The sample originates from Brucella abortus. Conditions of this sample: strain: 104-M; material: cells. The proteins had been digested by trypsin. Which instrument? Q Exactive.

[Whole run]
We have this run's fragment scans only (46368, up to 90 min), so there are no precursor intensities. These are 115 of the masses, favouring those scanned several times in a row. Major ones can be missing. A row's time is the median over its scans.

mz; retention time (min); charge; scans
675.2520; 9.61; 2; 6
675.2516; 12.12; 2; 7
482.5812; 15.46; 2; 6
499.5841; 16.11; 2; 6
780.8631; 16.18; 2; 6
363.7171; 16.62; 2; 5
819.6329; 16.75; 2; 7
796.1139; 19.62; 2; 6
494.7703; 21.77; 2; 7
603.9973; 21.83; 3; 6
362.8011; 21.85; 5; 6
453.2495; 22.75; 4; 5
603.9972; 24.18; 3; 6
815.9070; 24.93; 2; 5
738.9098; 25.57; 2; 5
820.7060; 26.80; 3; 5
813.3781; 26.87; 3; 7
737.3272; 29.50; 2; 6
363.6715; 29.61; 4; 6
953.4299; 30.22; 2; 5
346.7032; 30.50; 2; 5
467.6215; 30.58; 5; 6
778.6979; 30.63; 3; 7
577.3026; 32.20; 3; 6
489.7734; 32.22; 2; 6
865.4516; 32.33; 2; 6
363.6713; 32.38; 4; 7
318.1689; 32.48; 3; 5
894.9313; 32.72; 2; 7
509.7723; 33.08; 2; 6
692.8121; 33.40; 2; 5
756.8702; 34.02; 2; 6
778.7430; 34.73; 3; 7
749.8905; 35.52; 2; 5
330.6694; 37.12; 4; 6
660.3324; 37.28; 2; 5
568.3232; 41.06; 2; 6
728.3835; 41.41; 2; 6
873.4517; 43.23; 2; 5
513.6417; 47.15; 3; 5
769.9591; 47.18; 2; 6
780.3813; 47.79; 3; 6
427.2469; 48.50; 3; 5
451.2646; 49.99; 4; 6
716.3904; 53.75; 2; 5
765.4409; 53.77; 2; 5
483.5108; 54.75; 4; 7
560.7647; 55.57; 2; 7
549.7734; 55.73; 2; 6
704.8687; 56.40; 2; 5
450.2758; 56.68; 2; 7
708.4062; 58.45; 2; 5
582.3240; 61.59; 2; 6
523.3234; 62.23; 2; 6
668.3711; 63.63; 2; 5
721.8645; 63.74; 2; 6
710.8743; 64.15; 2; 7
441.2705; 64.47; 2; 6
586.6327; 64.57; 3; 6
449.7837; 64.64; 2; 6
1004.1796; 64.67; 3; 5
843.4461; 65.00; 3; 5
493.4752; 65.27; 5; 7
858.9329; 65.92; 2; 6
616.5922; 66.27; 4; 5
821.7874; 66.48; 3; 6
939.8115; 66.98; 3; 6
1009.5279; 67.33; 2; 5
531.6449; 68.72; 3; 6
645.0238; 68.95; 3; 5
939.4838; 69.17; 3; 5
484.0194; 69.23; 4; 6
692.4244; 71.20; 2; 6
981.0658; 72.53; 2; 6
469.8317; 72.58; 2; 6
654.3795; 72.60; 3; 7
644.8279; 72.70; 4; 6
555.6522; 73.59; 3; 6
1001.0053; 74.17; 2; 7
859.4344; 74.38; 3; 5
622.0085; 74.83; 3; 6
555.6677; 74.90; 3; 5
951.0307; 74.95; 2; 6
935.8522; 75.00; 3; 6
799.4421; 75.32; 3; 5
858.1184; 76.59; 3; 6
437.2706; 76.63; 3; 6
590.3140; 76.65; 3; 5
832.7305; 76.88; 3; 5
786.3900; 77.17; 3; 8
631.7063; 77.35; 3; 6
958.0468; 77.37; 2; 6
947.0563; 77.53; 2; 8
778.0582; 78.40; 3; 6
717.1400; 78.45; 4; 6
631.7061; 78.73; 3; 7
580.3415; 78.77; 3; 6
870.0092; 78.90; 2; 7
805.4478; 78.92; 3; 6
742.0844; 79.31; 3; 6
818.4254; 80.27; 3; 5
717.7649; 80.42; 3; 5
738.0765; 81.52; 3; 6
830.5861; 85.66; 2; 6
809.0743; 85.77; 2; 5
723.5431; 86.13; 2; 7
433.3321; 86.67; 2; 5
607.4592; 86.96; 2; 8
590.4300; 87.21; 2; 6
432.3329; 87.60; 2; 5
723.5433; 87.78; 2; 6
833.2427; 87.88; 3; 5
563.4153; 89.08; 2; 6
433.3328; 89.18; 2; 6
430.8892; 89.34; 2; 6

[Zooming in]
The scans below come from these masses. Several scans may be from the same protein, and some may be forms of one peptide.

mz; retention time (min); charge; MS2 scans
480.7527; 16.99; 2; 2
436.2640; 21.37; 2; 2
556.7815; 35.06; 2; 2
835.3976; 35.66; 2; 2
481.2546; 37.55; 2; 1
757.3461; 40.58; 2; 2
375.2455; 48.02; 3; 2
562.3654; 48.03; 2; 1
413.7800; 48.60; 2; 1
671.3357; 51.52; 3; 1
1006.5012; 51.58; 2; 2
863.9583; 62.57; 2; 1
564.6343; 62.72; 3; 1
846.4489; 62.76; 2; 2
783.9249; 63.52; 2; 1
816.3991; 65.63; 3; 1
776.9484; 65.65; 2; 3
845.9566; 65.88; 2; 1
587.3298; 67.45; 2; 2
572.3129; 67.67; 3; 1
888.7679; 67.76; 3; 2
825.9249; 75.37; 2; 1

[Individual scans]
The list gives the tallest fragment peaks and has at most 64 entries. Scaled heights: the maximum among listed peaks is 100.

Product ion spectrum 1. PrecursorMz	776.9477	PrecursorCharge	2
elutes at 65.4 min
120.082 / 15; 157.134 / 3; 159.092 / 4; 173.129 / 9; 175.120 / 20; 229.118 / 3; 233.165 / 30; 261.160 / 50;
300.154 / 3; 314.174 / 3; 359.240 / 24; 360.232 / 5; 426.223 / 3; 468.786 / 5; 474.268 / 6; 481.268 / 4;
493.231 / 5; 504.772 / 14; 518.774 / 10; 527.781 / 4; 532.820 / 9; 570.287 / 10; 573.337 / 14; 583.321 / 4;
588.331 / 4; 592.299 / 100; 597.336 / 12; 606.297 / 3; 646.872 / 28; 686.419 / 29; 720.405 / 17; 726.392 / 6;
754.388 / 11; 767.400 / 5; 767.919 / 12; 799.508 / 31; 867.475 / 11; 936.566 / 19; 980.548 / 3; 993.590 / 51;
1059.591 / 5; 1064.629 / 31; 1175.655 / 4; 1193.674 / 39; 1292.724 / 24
Peptide: LFVEAGHLIVDLAR, probability 99%
Source protein: Dihydroxy-acid dehydratase (ilvD, Q57FS2)
Ion assignments: 175.12 = y1, 359.24 = y3, 474.27 = y4, 573.34 = y5, 686.42 = y6, 799.51 = y7, 936.57 = y8, 468.79 = y8++, 993.59 = y9, 1064.63 = y10, 532.82 = y10++, 1193.67 = y11, 597.34 = y11++, 1292.72 = y12, 646.87 = y12++, 720.41 = y13++, 261.16 = b2, 360.23 = b3, 754.39 = b7, 867.48 = b8, 980.55 = b9, 1175.66 = y11-H2O, 588.33 = y11-H2O++, 233.17 = a2, 726.39 = a7, 229.12 = internal VE, 300.15 = internal VEA, 120.08 = immonium F

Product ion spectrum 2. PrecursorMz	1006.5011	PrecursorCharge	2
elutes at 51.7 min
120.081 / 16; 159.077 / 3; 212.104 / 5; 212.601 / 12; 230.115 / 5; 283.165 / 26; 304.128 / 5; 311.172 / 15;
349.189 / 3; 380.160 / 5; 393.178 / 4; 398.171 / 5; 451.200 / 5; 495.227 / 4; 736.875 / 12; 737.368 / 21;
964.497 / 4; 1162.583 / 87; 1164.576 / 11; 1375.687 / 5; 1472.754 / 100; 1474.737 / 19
Peptide: FYSAAPGGVPTQVAFSQER, probability 90%
Source protein: Dihydroxy-acid dehydratase (ilvD, Q57FS2)
Ion assignments: 737.37 = y6, 964.50 = y8, 1162.58 = y10, 1375.69 = y13, 1472.75 = y14, 736.88 = y14++, 398.17 = b3, 380.16 = b3-H2O, 451.20 = b4-H2O, 159.08 = internal SA, 212.10 = internal PGG, 230.12 = internal TQ, 311.17 = internal PGGV, 393.18 = internal YSAA, 120.08 = immonium F

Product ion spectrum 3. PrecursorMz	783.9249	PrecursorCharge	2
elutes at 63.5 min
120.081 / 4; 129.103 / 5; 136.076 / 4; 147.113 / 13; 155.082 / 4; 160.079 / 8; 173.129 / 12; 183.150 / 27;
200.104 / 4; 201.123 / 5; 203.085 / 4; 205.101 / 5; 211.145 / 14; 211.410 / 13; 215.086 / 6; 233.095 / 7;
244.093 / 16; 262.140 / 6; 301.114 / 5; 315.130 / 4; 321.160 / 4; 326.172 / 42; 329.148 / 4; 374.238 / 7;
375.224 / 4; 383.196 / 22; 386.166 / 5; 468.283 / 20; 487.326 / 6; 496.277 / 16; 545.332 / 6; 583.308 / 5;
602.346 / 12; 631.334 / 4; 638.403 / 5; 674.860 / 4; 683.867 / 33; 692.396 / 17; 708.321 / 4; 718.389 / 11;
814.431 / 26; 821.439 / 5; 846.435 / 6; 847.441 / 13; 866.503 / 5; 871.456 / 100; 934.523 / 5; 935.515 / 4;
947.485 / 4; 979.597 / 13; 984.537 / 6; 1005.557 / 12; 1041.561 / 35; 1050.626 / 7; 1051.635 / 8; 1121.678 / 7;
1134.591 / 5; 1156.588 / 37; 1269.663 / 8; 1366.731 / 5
Peptide: LSPLDGIGPDDLNIK, probability 99%
Source protein: Recombination protein RecR (recR, Q57FY2)
Ion assignments: 147.11 = y1, 374.24 = y3, 487.33 = y4, 602.35 = y5, 814.43 = y7, 871.46 = y8, 984.54 = y9, 1041.56 = y10, 1156.59 = y11, 1269.66 = y12, 1366.73 = y13, 683.87 = y13++, 201.12 = b2, 583.31 = b6, 129.10 = y1-H2O, 674.86 = y13-H2O++, 947.49 = b10-H2O, 173.13 = a2, 155.08 = internal GP, 183.15 = internal PL-CO, 211.15 = internal PL, 326.17 = internal PLD, 496.28 = internal PLDGI

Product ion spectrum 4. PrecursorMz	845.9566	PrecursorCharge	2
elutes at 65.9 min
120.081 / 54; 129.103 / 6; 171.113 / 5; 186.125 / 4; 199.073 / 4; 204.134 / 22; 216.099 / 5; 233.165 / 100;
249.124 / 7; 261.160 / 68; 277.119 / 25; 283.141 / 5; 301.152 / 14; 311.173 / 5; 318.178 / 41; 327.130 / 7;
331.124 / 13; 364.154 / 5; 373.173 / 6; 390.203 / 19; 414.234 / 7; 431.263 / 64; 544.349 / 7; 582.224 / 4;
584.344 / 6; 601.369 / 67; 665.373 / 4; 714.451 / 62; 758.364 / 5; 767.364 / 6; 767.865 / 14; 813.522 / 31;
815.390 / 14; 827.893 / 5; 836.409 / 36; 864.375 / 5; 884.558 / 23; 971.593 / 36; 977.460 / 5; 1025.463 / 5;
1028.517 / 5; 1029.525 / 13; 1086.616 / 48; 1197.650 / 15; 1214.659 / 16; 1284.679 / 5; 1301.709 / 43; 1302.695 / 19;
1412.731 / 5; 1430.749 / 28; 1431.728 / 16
Peptide: IFESQDSAVLGILNGK, probability 99%
Source protein: Dihydroxy-acid dehydratase (ilvD, Q57FS2)
Ion assignments: 204.13 = y2, 318.18 = y3, 431.26 = y4, 544.35 = y5, 601.37 = y6, 714.45 = y7, 813.52 = y8, 884.56 = y9, 971.59 = y10, 1086.62 = y11, 1301.71 = y13, 1430.75 = y14, 261.16 = b2, 390.20 = b3, 977.46 = b9, 129.10 = y1-H2O, 186.13 = y2-H2O, 301.15 = y3-NH3, 414.23 = y4-NH3, 584.34 = y6-NH3, 1197.65 = y12-NH3, 1284.68 = y13-NH3, 1412.73 = y14-H2O, 233.17 = a2, 171.11 = internal AV, 216.10 = internal SQ, 249.12 = internal FE-CO, 277.12 = internal FE, 331.12 = internal SQD, 364.15 = internal FES, 373.17 = internal DSAV, 120.08 = immonium F

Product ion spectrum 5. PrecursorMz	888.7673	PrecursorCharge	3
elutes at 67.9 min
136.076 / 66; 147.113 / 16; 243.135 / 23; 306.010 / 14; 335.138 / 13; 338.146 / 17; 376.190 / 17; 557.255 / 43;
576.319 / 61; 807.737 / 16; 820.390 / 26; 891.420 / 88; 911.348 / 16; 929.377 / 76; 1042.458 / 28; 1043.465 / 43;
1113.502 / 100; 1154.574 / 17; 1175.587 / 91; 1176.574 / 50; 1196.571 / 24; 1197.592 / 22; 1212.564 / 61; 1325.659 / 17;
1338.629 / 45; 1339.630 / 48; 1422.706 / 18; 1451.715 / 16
Peptide: EHAFSQDGGLAVLYGNLAEDGC(cam)IVK selected as M+1, probability 90%
Source protein: Dihydroxy-acid dehydratase (ilvD, Q57FS2)
Ion assignments: 147.11 = y1, 576.32 = y5, 820.39 = y7, 891.42 = y8, 1175.59 = y11, 1338.63 = y12, 1451.72 = y13, 338.15 = b3, 929.38 = b9, 1042.46 = b10, 1113.50 = b11, 557.26 = b11++, 1212.56 = b12, 1325.66 = b13, 1154.57 = y22-H2O++, 911.35 = b9-H2O, 335.14 = internal YGN, 136.08 = immonium Y, 1043.47 = b10 isotope, 1339.63 = y12 isotope

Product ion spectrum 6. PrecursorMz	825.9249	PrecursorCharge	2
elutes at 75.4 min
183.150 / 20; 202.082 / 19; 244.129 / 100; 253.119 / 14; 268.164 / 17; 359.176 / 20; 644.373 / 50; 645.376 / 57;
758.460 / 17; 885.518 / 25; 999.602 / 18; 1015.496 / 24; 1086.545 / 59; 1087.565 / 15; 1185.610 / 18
Peptide: DEDFGKPIIAVVNSF, probability 90%
Source protein: Dihydroxy-acid dehydratase (ilvD, Q57FS2)
Ion assignments: 253.12 = y2, 1015.50 = b9, 1086.55 = b10, 1185.61 = b11

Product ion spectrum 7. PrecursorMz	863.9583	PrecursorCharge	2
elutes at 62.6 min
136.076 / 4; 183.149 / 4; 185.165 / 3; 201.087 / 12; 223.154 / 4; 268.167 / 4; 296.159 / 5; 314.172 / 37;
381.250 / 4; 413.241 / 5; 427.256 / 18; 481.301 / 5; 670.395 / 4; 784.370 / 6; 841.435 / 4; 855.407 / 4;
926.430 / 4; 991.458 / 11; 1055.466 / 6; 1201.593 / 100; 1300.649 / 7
Peptide: EALLVPLGGAMQEAAEK, probability 90%
Source protein: Recombination protein RecR (recR, Q57FY2)
Ion assignments: 991.46 = y10, 1201.59 = y12, 1300.65 = y13, 201.09 = b2, 314.17 = b3, 427.26 = b4, 296.16 = b3-H2O, 268.17 = internal PLG

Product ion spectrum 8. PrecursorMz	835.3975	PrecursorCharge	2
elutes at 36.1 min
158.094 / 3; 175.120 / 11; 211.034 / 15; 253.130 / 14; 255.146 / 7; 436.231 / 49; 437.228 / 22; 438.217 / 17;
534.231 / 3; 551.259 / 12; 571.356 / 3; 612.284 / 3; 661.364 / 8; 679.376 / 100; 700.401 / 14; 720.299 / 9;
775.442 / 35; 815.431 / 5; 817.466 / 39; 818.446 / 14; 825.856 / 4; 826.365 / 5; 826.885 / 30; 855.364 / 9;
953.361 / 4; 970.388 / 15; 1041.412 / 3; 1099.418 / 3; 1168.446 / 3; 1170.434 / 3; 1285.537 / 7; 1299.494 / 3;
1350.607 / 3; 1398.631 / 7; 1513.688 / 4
Peptide: RYYEQDDESVLPR, probability 99%
Source protein: Dihydroxy-acid dehydratase (ilvD, Q57FS2)
Ion assignments: 175.12 = y1, 571.36 = y5, 700.40 = y6, 815.43 = y7, 1350.61 = y11, 1513.69 = y12, 612.28 = b4, 855.36 = b6, 970.39 = b7, 1099.42 = b8, 1285.54 = b10, 1398.63 = b11, 158.09 = y1-NH3, 255.15 = y2-NH3, 953.36 = b7-NH3, 1168.45 = b9-H2O, 826.89 = precursor-NH3++

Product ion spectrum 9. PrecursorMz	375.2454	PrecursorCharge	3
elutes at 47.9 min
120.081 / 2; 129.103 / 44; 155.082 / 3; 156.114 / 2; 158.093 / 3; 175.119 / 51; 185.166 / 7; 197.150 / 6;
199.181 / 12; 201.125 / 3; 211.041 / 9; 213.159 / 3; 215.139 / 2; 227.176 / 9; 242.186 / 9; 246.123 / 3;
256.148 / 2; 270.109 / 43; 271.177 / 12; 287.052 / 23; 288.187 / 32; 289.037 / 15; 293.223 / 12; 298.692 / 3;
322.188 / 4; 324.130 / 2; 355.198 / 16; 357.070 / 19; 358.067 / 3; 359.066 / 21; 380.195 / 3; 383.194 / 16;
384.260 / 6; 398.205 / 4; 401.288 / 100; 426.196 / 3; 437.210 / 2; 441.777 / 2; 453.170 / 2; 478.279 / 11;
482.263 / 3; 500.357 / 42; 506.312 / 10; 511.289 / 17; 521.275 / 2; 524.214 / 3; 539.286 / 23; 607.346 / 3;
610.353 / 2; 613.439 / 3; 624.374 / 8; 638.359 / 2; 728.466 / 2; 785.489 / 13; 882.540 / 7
Peptide: IKPGDIVLIR, probability 99%
Source protein: Dihydroxy-acid dehydratase (ilvD, Q57FS2)
Ion assignments: 175.12 = y1, 401.29 = y3, 500.36 = y4, 613.44 = y5, 728.47 = y6, 785.49 = y7, 882.54 = y8, 441.78 = y8++, 242.19 = b2, 511.29 = b5, 256.15 = b5++, 624.37 = b6, 158.09 = y1-NH3, 271.18 = y2-NH3, 384.26 = y3-NH3, 607.35 = b6-NH3, 155.08 = internal PG, 185.17 = internal IV-CO, 199.18 = internal LI-CO, 213.16 = internal IV, 227.18 = internal LI, 270.11 = internal PGD, 383.19 = internal PGDI, 398.21 = internal KPGD, 482.26 = internal PGDIV

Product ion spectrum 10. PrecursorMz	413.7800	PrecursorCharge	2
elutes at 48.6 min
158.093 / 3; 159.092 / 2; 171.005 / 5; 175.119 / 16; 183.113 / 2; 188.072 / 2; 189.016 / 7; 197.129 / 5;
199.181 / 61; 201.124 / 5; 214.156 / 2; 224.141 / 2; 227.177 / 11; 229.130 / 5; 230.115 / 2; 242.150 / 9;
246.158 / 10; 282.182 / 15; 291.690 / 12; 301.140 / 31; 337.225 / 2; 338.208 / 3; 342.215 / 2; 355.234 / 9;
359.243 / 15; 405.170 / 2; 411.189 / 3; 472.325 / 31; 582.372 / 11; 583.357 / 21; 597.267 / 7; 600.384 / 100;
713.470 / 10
Peptide: LIQLLAR, probability 99%
Source protein: Recombination protein RecR (recR, Q57FY2)
Ion assignments: 175.12 = y1, 246.16 = y2, 359.24 = y3, 472.33 = y4, 600.38 = y5, 713.47 = y6, 227.18 = b2, 355.23 = b3, 158.09 = y1-NH3, 229.13 = y2-NH3, 342.22 = y3-NH3, 583.36 = y5-NH3, 337.23 = b3-H2O, 338.21 = b3-NH3, 199.18 = a2, 214.16 = internal IQ-CO, 242.15 = internal IQ

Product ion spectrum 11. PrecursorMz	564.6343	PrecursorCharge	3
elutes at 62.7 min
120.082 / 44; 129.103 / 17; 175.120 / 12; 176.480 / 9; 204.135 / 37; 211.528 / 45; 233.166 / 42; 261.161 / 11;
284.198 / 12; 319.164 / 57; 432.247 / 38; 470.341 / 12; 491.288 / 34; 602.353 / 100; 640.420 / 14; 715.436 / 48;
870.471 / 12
Against scan 4, the neutral mass is about 0.98 Da heavier. The peaks in common include that scan's b2 and y2. Moved by the same mass: that scan's y3 to 319.16, y4 to 432.25, y6 to 602.35, y7 to 715.44.
Peptide: IFESQDSAVLGILN(deam)GK, probability 90%
Source protein: Dihydroxy-acid dehydratase (ilvD, Q57FS2)
Ion assignments: 204.14 = y2, 319.16 = y3, 432.25 = y4, 602.35 = y6, 715.44 = y7, 261.16 = b2, 129.10 = y1-H2O, 233.17 = a2, 284.20 = internal AVL, 120.08 = immonium F

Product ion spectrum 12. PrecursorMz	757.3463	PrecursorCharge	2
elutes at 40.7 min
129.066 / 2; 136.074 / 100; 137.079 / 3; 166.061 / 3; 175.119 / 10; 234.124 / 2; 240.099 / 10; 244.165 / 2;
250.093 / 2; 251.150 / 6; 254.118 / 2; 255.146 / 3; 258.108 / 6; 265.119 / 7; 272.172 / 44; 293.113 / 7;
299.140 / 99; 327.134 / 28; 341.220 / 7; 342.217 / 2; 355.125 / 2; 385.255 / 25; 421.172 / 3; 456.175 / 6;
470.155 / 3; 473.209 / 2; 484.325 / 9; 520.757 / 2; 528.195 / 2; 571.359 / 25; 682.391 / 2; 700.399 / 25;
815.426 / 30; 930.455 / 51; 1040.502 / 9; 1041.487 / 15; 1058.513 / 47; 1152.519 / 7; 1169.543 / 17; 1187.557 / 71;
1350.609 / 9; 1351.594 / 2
Compared with scan 8, the neutral mass is about 156.10 Da lighter. Shared peaks include that scan's y1, y5, y6, y7 and y11. Shifted by that mass: scan 8's b4 to 456.18 (b3 here).
Peptide: YYEQDDESVLPR, probability 99%
Source protein: Dihydroxy-acid dehydratase (ilvD, Q57FS2)
Ion assignments: 175.12 = y1, 272.17 = y2, 385.26 = y3, 484.33 = y4, 571.36 = y5, 700.40 = y6, 815.43 = y7, 930.46 = y8, 1058.51 = y9, 1187.56 = y10, 1350.61 = y11, 327.13 = b2, 456.18 = b3, 255.15 = y2-NH3, 682.39 = y6-H2O, 1040.50 = y9-H2O, 1041.49 = y9-NH3, 520.76 = y9-H2O++, 1169.54 = y10-H2O, 299.14 = a2, 240.10 = internal EQ-H2O, 258.11 = internal EQ, 265.12 = internal YE-CO, 293.11 = internal YE, 421.17 = internal YEQ, 136.07 = immonium Y, 137.08 = immonium Y isotope

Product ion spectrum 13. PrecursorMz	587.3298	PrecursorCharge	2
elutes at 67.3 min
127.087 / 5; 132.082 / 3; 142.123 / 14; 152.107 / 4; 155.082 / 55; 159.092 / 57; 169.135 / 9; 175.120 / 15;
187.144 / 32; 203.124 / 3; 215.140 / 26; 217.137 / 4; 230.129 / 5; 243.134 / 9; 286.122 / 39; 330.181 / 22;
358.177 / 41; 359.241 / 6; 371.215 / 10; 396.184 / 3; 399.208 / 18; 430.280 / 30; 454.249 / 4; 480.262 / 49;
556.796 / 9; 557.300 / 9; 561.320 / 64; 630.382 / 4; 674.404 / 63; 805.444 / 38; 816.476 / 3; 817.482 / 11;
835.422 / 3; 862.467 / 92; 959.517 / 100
Peptide: ITPGMLMAALR, probability 99%
Source protein: Dihydroxy-acid dehydratase (ilvD, Q57FS2)
Ion assignments: 175.12 = y1, 359.24 = y3, 430.28 = y4, 561.32 = y5, 674.40 = y6, 805.44 = y7, 862.47 = y8, 959.52 = y9, 480.26 = y9++, 215.14 = b2, 187.14 = a2, 127.09 = internal PG-CO, 155.08 = internal PG, 286.12 = internal PGM, 399.21 = internal PGML

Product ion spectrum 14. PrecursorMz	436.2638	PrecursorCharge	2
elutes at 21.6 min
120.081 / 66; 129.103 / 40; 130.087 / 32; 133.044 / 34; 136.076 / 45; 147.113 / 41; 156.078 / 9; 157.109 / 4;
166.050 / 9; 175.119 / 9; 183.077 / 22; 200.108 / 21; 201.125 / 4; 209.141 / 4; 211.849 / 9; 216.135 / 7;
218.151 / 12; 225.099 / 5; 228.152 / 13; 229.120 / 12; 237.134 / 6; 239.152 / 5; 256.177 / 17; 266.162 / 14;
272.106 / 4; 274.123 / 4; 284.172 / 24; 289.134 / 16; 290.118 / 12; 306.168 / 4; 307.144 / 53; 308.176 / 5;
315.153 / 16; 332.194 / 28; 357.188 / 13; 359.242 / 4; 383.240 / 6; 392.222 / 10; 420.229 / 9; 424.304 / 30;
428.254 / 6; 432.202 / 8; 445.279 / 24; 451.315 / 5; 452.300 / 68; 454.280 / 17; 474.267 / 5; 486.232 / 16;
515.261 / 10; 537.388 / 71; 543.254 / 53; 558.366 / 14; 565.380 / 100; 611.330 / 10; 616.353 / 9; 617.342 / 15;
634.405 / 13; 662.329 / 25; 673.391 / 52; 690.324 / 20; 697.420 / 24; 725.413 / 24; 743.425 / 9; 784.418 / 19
Peptide: RVPVLC(cam)K, probability 99%
Source protein: Dihydroxy-acid dehydratase (ilvD, Q57FS2)
Ion assignments: 147.11 = y1, 307.14 = y2, 420.23 = y3, 616.35 = y5, 256.18 = b2, 452.30 = b4, 565.38 = b5, 725.41 = b6, 129.10 = y1-H2O, 130.09 = y1-NH3, 289.13 = y2-H2O, 290.12 = y2-NH3, 239.15 = b2-NH3, 424.30 = a4, 537.39 = a5, 697.42 = a6, 133.04 = immonium C(cam)
Further peaks fit a co-eluting peptide: REAEGFYAVHK, charge 3, m/z 436.22; its peaks: 284.17 = y2, 357.19 = b3, 383.24 = y3, 454.28 = y4, 486.23 = b4, 543.25 = b5, 617.34 = y5, 690.32 = b6

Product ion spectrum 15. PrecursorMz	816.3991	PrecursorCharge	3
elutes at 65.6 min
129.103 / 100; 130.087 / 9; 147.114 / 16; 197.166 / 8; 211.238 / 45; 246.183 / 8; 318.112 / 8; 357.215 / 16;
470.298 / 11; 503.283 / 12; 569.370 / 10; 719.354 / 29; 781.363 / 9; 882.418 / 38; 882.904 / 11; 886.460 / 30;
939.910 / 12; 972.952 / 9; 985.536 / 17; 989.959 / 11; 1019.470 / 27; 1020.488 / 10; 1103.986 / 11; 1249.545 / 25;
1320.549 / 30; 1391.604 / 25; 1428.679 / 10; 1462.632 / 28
Peptide: KLDLVDAMVAAADDHYTDEQVK, probability 99%
Source protein: Dihydroxy-acid dehydratase (ilvD, Q57FS2)
Ion assignments: 147.11 = y1, 246.18 = y2, 503.28 = y4, 719.35 = y6, 882.42 = y7, 1019.47 = y8, 1249.55 = y10, 1320.55 = y11, 1391.60 = y12, 1462.63 = y13, 781.36 = y14++, 939.91 = y17++, 357.22 = b3, 470.30 = b4, 569.37 = b5, 886.46 = b8, 985.54 = b9, 1428.68 = b14, 972.95 = b18++, 129.10 = y1-H2O, 130.09 = y1-NH3, 318.11 = internal DAM

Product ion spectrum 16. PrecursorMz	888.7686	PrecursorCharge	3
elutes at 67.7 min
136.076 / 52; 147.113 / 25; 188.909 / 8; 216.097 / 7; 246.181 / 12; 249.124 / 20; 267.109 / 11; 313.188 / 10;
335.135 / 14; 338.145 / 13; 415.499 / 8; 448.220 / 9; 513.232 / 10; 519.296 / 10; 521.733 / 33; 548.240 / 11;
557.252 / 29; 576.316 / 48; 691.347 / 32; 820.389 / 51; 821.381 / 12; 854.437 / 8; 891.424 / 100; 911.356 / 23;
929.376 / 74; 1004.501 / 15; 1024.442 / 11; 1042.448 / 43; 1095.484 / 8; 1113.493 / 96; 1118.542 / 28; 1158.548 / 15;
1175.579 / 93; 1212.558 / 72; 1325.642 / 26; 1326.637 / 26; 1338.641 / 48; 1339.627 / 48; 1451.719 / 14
Peptide: EHAFSQDGGLAVLYGNLAEDGC(cam)IVK selected as M+1, probability 99%
Source protein: Dihydroxy-acid dehydratase (ilvD, Q57FS2)
Ion assignments: 147.11 = y1, 246.18 = y2, 519.30 = y4, 576.32 = y5, 691.35 = y6, 820.39 = y7, 891.42 = y8, 1004.50 = y9, 1118.54 = y10, 1175.58 = y11, 1338.64 = y12, 1451.72 = y13, 267.11 = b2, 338.15 = b3, 929.38 = b9, 1042.45 = b10, 521.73 = b10++, 1113.49 = b11, 557.25 = b11++, 1212.56 = b12, 1325.64 = b13, 1158.55 = y11-NH3, 911.36 = b9-H2O, 1024.44 = b10-H2O, 1095.48 = b11-H2O, 548.24 = b11-H2O++, 821.38 = b16-H2O++, 216.10 = internal SQ, 335.14 = internal YGN, 448.22 = internal LYGN, 136.08 = immonium Y, 1326.64 = b13 isotope

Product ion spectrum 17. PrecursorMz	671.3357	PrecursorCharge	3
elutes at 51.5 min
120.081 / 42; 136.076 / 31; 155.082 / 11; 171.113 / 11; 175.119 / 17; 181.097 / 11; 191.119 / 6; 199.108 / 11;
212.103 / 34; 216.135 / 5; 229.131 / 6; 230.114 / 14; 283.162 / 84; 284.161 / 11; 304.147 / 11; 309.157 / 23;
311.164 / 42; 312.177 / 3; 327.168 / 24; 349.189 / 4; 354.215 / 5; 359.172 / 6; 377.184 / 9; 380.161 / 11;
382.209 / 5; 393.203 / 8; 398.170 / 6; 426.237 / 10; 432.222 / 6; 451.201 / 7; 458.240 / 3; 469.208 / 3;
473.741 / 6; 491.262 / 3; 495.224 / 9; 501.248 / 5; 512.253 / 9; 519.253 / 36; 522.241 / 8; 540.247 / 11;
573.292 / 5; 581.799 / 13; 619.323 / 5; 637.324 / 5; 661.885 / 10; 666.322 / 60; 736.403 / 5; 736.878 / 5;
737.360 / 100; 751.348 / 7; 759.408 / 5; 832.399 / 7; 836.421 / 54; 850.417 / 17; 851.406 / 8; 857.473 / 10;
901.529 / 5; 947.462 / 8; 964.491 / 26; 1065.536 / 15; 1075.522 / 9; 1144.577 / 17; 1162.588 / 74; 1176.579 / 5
Same neutral mass as scan 2, at another charge and at about the same time. Shared peaks include that scan's b3, y6, y8, y10 and y14++.
Peptide: FYSAAPGGVPTQVAFSQER, probability 99%
Source protein: Dihydroxy-acid dehydratase (ilvD, Q57FS2)
Ion assignments: 175.12 = y1, 432.22 = y3, 519.25 = y4, 666.32 = y5, 737.36 = y6, 836.42 = y7, 964.49 = y8, 1065.54 = y9, 1162.59 = y10, 581.80 = y10++, 736.88 = y14++, 398.17 = b3, 469.21 = b4, 540.25 = b5, 751.35 = b8, 850.42 = b9, 947.46 = b10, 1176.58 = b12, 501.25 = y4-H2O, 473.74 = y8-H2O++, 1144.58 = y10-H2O, 573.29 = y10-NH3++, 380.16 = b3-H2O, 451.20 = b4-H2O, 522.24 = b5-H2O, 832.40 = b9-H2O, 512.25 = a5, 155.08 = internal PG, 171.11 = internal VA, 181.10 = internal PT-H2O, 199.11 = internal PT, 212.10 = internal PGG, 230.11 = internal TQ, 309.16 = internal PTQ-H2O, 327.17 = internal PTQ, 426.24 = internal VPTQ, 120.08 = immonium F, 136.08 = immonium Y

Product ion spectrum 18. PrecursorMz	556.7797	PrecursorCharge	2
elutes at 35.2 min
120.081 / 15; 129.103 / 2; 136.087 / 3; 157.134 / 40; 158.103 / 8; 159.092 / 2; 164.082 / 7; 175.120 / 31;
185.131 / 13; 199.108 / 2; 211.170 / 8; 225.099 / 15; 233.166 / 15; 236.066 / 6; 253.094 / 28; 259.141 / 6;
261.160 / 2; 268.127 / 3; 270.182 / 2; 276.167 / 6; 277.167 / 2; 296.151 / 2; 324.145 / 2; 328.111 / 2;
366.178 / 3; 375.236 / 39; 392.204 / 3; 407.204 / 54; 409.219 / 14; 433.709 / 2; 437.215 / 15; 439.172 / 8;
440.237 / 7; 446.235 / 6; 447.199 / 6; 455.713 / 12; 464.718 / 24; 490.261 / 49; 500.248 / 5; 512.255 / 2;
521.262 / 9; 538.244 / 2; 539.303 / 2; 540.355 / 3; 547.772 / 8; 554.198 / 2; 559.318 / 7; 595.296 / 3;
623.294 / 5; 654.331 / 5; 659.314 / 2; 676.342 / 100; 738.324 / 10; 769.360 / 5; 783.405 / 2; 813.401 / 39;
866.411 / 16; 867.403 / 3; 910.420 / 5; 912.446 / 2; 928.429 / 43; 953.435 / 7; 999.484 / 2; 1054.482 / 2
Peptide: ALDHWDVTR, probability 99%
Source protein: Dihydroxy-acid dehydratase (ilvD, Q57FS2)
Ion assignments: 175.12 = y1, 276.17 = y2, 375.24 = y3, 490.26 = y4, 676.34 = y5, 813.40 = y6, 407.20 = y6++, 928.43 = y7, 464.72 = y7++, 521.26 = y8++, 185.13 = b2, 437.22 = b4, 623.29 = b5, 738.32 = b6, 259.14 = y2-NH3, 659.31 = y5-NH3, 910.42 = y7-H2O, 455.71 = y7-H2O++, 512.26 = y8-H2O++, 157.13 = a2, 409.22 = a4, 595.30 = a5, 547.77 = precursor-H2O++, 225.10 = internal DH-CO, 253.09 = internal DH, 296.15 = internal HW-CO, 324.15 = internal HW, 366.18 = internal LDH, 439.17 = internal DHW, 538.24 = internal HWDV, 554.20 = internal DHWD, 159.09 = immonium W

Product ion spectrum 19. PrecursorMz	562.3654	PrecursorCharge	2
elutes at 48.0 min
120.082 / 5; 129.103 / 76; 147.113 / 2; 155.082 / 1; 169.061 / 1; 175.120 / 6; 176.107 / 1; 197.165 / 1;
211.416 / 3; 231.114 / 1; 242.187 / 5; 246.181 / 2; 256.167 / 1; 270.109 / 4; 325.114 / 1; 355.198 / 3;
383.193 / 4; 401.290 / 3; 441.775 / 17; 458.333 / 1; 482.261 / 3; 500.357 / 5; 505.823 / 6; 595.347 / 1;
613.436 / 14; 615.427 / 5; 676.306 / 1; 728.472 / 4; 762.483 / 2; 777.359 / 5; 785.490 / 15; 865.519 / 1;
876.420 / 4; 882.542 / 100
The same neutral mass as scan 9, at another charge and at about the same time. Recurring here: scan 9's y1, y3, y4, y5, y6, y7, y8 and y8++.
Peptide: IKPGDIVLIR, probability 99%
Source protein: Dihydroxy-acid dehydratase (ilvD, Q57FS2)
Ion assignments: 175.12 = y1, 401.29 = y3, 500.36 = y4, 613.44 = y5, 728.47 = y6, 785.49 = y7, 882.54 = y8, 441.78 = y8++, 505.82 = y9++, 242.19 = b2, 865.52 = y8-NH3, 155.08 = internal PG, 270.11 = internal PGD, 383.19 = internal PGDI, 482.26 = internal PGDIV, 595.35 = internal PGDIVL

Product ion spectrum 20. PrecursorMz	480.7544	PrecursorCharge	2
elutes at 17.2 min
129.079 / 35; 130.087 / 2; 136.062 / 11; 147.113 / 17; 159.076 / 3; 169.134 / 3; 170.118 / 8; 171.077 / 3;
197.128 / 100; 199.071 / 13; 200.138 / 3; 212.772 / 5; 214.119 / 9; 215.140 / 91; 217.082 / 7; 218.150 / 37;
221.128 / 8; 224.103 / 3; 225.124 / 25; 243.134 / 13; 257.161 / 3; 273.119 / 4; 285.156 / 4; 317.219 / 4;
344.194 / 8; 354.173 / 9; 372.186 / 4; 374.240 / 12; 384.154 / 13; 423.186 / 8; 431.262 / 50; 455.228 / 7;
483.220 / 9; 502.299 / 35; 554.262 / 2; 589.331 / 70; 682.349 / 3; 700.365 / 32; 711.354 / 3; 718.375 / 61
Peptide: EIESAGGVAK, probability 99%
Source protein: Dihydroxy-acid dehydratase (ilvD, Q57FS2)
Ion assignments: 147.11 = y1, 218.15 = y2, 317.22 = y3, 374.24 = y4, 431.26 = y5, 502.30 = y6, 589.33 = y7, 718.38 = y8, 243.13 = b2, 130.09 = y1-NH3, 200.14 = y2-H2O, 700.37 = y8-H2O, 225.12 = b2-H2O, 215.14 = a2, 159.08 = internal SA, 199.07 = internal ES-H2O, 214.12 = internal GGV, 217.08 = internal ES, 273.12 = internal SAGG, 285.16 = internal AGGV

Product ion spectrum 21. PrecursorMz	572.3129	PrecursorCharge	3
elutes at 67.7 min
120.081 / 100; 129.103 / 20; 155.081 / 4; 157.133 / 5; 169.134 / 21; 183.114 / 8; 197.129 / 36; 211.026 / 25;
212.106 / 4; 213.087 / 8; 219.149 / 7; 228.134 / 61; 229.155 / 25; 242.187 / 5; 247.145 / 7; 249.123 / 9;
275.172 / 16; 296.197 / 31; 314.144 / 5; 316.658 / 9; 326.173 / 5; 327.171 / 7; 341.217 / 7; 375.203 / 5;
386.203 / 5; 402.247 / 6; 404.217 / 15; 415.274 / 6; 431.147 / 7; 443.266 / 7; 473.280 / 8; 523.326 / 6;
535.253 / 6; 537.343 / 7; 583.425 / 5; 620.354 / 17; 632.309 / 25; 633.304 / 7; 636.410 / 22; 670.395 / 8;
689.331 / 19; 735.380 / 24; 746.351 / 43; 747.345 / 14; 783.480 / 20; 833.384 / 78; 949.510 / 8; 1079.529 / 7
Peptide: LNIPVVFVSGGPMEAGK, probability 99%
Source protein: Dihydroxy-acid dehydratase (ilvD, Q57FS2)
Ion assignments: 275.17 = y3, 404.22 = y4, 535.25 = y5, 632.31 = y6, 316.66 = y6++, 689.33 = y7, 746.35 = y8, 833.38 = y9, 1079.53 = y11, 228.13 = b2, 341.22 = b3, 537.34 = b5, 636.41 = b6, 783.48 = b7, 129.10 = y1-H2O, 386.20 = y4-H2O, 155.08 = internal GP, 169.13 = internal PV-CO, 197.13 = internal PV, 212.11 = internal GGP, 219.15 = internal VF-CO, 247.15 = internal VF, 296.20 = internal PVV, 443.27 = internal PVVF, 120.08 = immonium F

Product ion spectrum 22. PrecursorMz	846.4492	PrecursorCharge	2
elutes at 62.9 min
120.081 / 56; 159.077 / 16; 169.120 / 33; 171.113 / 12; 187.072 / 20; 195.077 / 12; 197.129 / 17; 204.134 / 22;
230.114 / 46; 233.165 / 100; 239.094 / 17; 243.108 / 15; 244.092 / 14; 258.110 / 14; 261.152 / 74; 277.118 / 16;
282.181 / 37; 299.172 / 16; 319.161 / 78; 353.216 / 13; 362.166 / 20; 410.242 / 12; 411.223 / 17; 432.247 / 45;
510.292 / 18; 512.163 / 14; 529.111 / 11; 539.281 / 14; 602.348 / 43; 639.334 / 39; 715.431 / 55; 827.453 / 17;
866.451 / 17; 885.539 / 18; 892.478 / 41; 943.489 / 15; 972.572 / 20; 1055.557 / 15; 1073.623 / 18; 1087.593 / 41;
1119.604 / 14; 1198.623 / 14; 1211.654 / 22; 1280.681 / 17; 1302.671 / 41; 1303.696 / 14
Same neutral mass as scan 11, in a different charge state and at about the same time. Shared peaks include that scan's y2, y3, y4, y6 and y7.
Peptide: IFESQDSAVLGILN(deam)GK, probability 99%
Source protein: Dihydroxy-acid dehydratase (ilvD, Q57FS2)
Ion assignments: 204.13 = y2, 319.16 = y3, 432.25 = y4, 602.35 = y6, 715.43 = y7, 885.54 = y9, 972.57 = y10, 1087.59 = y11, 1302.67 = y13, 1198.62 = y12-NH3, 233.17 = a2, 159.08 = internal SA, 171.11 = internal AV, 244.09 = internal QD, 277.12 = internal FE, 120.08 = immonium F

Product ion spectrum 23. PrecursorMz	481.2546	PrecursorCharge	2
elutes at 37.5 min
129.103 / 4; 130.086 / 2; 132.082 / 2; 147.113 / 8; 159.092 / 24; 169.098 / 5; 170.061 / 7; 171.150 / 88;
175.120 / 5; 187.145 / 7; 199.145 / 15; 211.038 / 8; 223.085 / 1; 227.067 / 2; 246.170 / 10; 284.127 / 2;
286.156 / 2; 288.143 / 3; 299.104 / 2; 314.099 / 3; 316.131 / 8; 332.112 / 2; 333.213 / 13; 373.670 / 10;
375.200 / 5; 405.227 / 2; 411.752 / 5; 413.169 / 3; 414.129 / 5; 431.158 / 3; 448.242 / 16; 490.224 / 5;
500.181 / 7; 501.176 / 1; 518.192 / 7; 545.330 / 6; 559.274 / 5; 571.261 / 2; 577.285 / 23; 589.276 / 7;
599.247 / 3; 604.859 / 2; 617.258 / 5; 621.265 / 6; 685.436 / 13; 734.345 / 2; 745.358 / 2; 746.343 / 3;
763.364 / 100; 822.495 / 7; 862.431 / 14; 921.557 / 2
Peptide: VVWEDSVK, probability 99%
Source protein: Dihydroxy-acid dehydratase (ilvD, Q57FS2)
Ion assignments: 147.11 = y1, 333.21 = y3, 448.24 = y4, 577.29 = y5, 763.36 = y6, 862.43 = y7, 199.15 = b2, 129.10 = y1-H2O, 130.09 = y1-NH3, 559.27 = y5-H2O, 745.36 = y6-H2O, 746.34 = y6-NH3, 373.67 = y6-NH3++, 171.15 = a2, 286.16 = internal VW, 314.10 = internal EDS-H2O, 316.13 = internal WE, 332.11 = internal EDS, 431.16 = internal WED, 518.19 = internal WEDS, 159.09 = immonium W

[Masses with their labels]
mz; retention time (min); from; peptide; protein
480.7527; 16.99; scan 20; EIESAGGVAK; ilvD
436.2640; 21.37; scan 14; RVPVLC(cam)K; ilvD
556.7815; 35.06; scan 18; ALDHWDVTR; ilvD
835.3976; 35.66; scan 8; RYYEQDDESVLPR; ilvD
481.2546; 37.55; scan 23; VVWEDSVK; ilvD
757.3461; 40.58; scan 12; YYEQDDESVLPR; ilvD
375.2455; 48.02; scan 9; IKPGDIVLIR; ilvD
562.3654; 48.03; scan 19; IKPGDIVLIR; ilvD
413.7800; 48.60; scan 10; LIQLLAR; recR
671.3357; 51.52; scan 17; FYSAAPGGVPTQVAFSQER; ilvD
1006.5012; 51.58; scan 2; FYSAAPGGVPTQVAFSQER; ilvD
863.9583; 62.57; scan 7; EALLVPLGGAMQEAAEK; recR
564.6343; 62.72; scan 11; IFESQDSAVLGILN(deam)GK; ilvD
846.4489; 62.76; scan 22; IFESQDSAVLGILN(deam)GK; ilvD
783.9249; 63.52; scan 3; LSPLDGIGPDDLNIK; recR
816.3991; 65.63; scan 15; KLDLVDAMVAAADDHYTDEQVK; ilvD
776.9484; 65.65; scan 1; LFVEAGHLIVDLAR; ilvD
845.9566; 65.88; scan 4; IFESQDSAVLGILNGK; ilvD
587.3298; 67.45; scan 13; ITPGMLMAALR; ilvD
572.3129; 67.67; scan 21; LNIPVVFVSGGPMEAGK; ilvD
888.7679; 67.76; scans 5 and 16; EHAFSQDGGLAVLYGNLAEDGC(cam)IVK selected as M+1; ilvD
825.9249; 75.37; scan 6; DEDFGKPIIAVVNSF; ilvD

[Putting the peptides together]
- Scans 1, 2, 4, 5, 6, 8, 9, 11, 12, 13, 14, 15, 16, 17, 18, 19, 20, 21, 22 and 23: 15 peptides of Dihydroxy-acid dehydratase (ilvD, Q57FS2). These scans cover residues 29-43, 63-72, 125-182, 231-257, 307-313, 360-368, 377-395, 413-437 and 454-479 of its 611 residues.
- Scans 3, 7 and 10: 3 peptides of Recombination protein RecR (recR, Q57FY2). These scans cover residues 13-19, 40-56 and 114-128 of its 201 residues.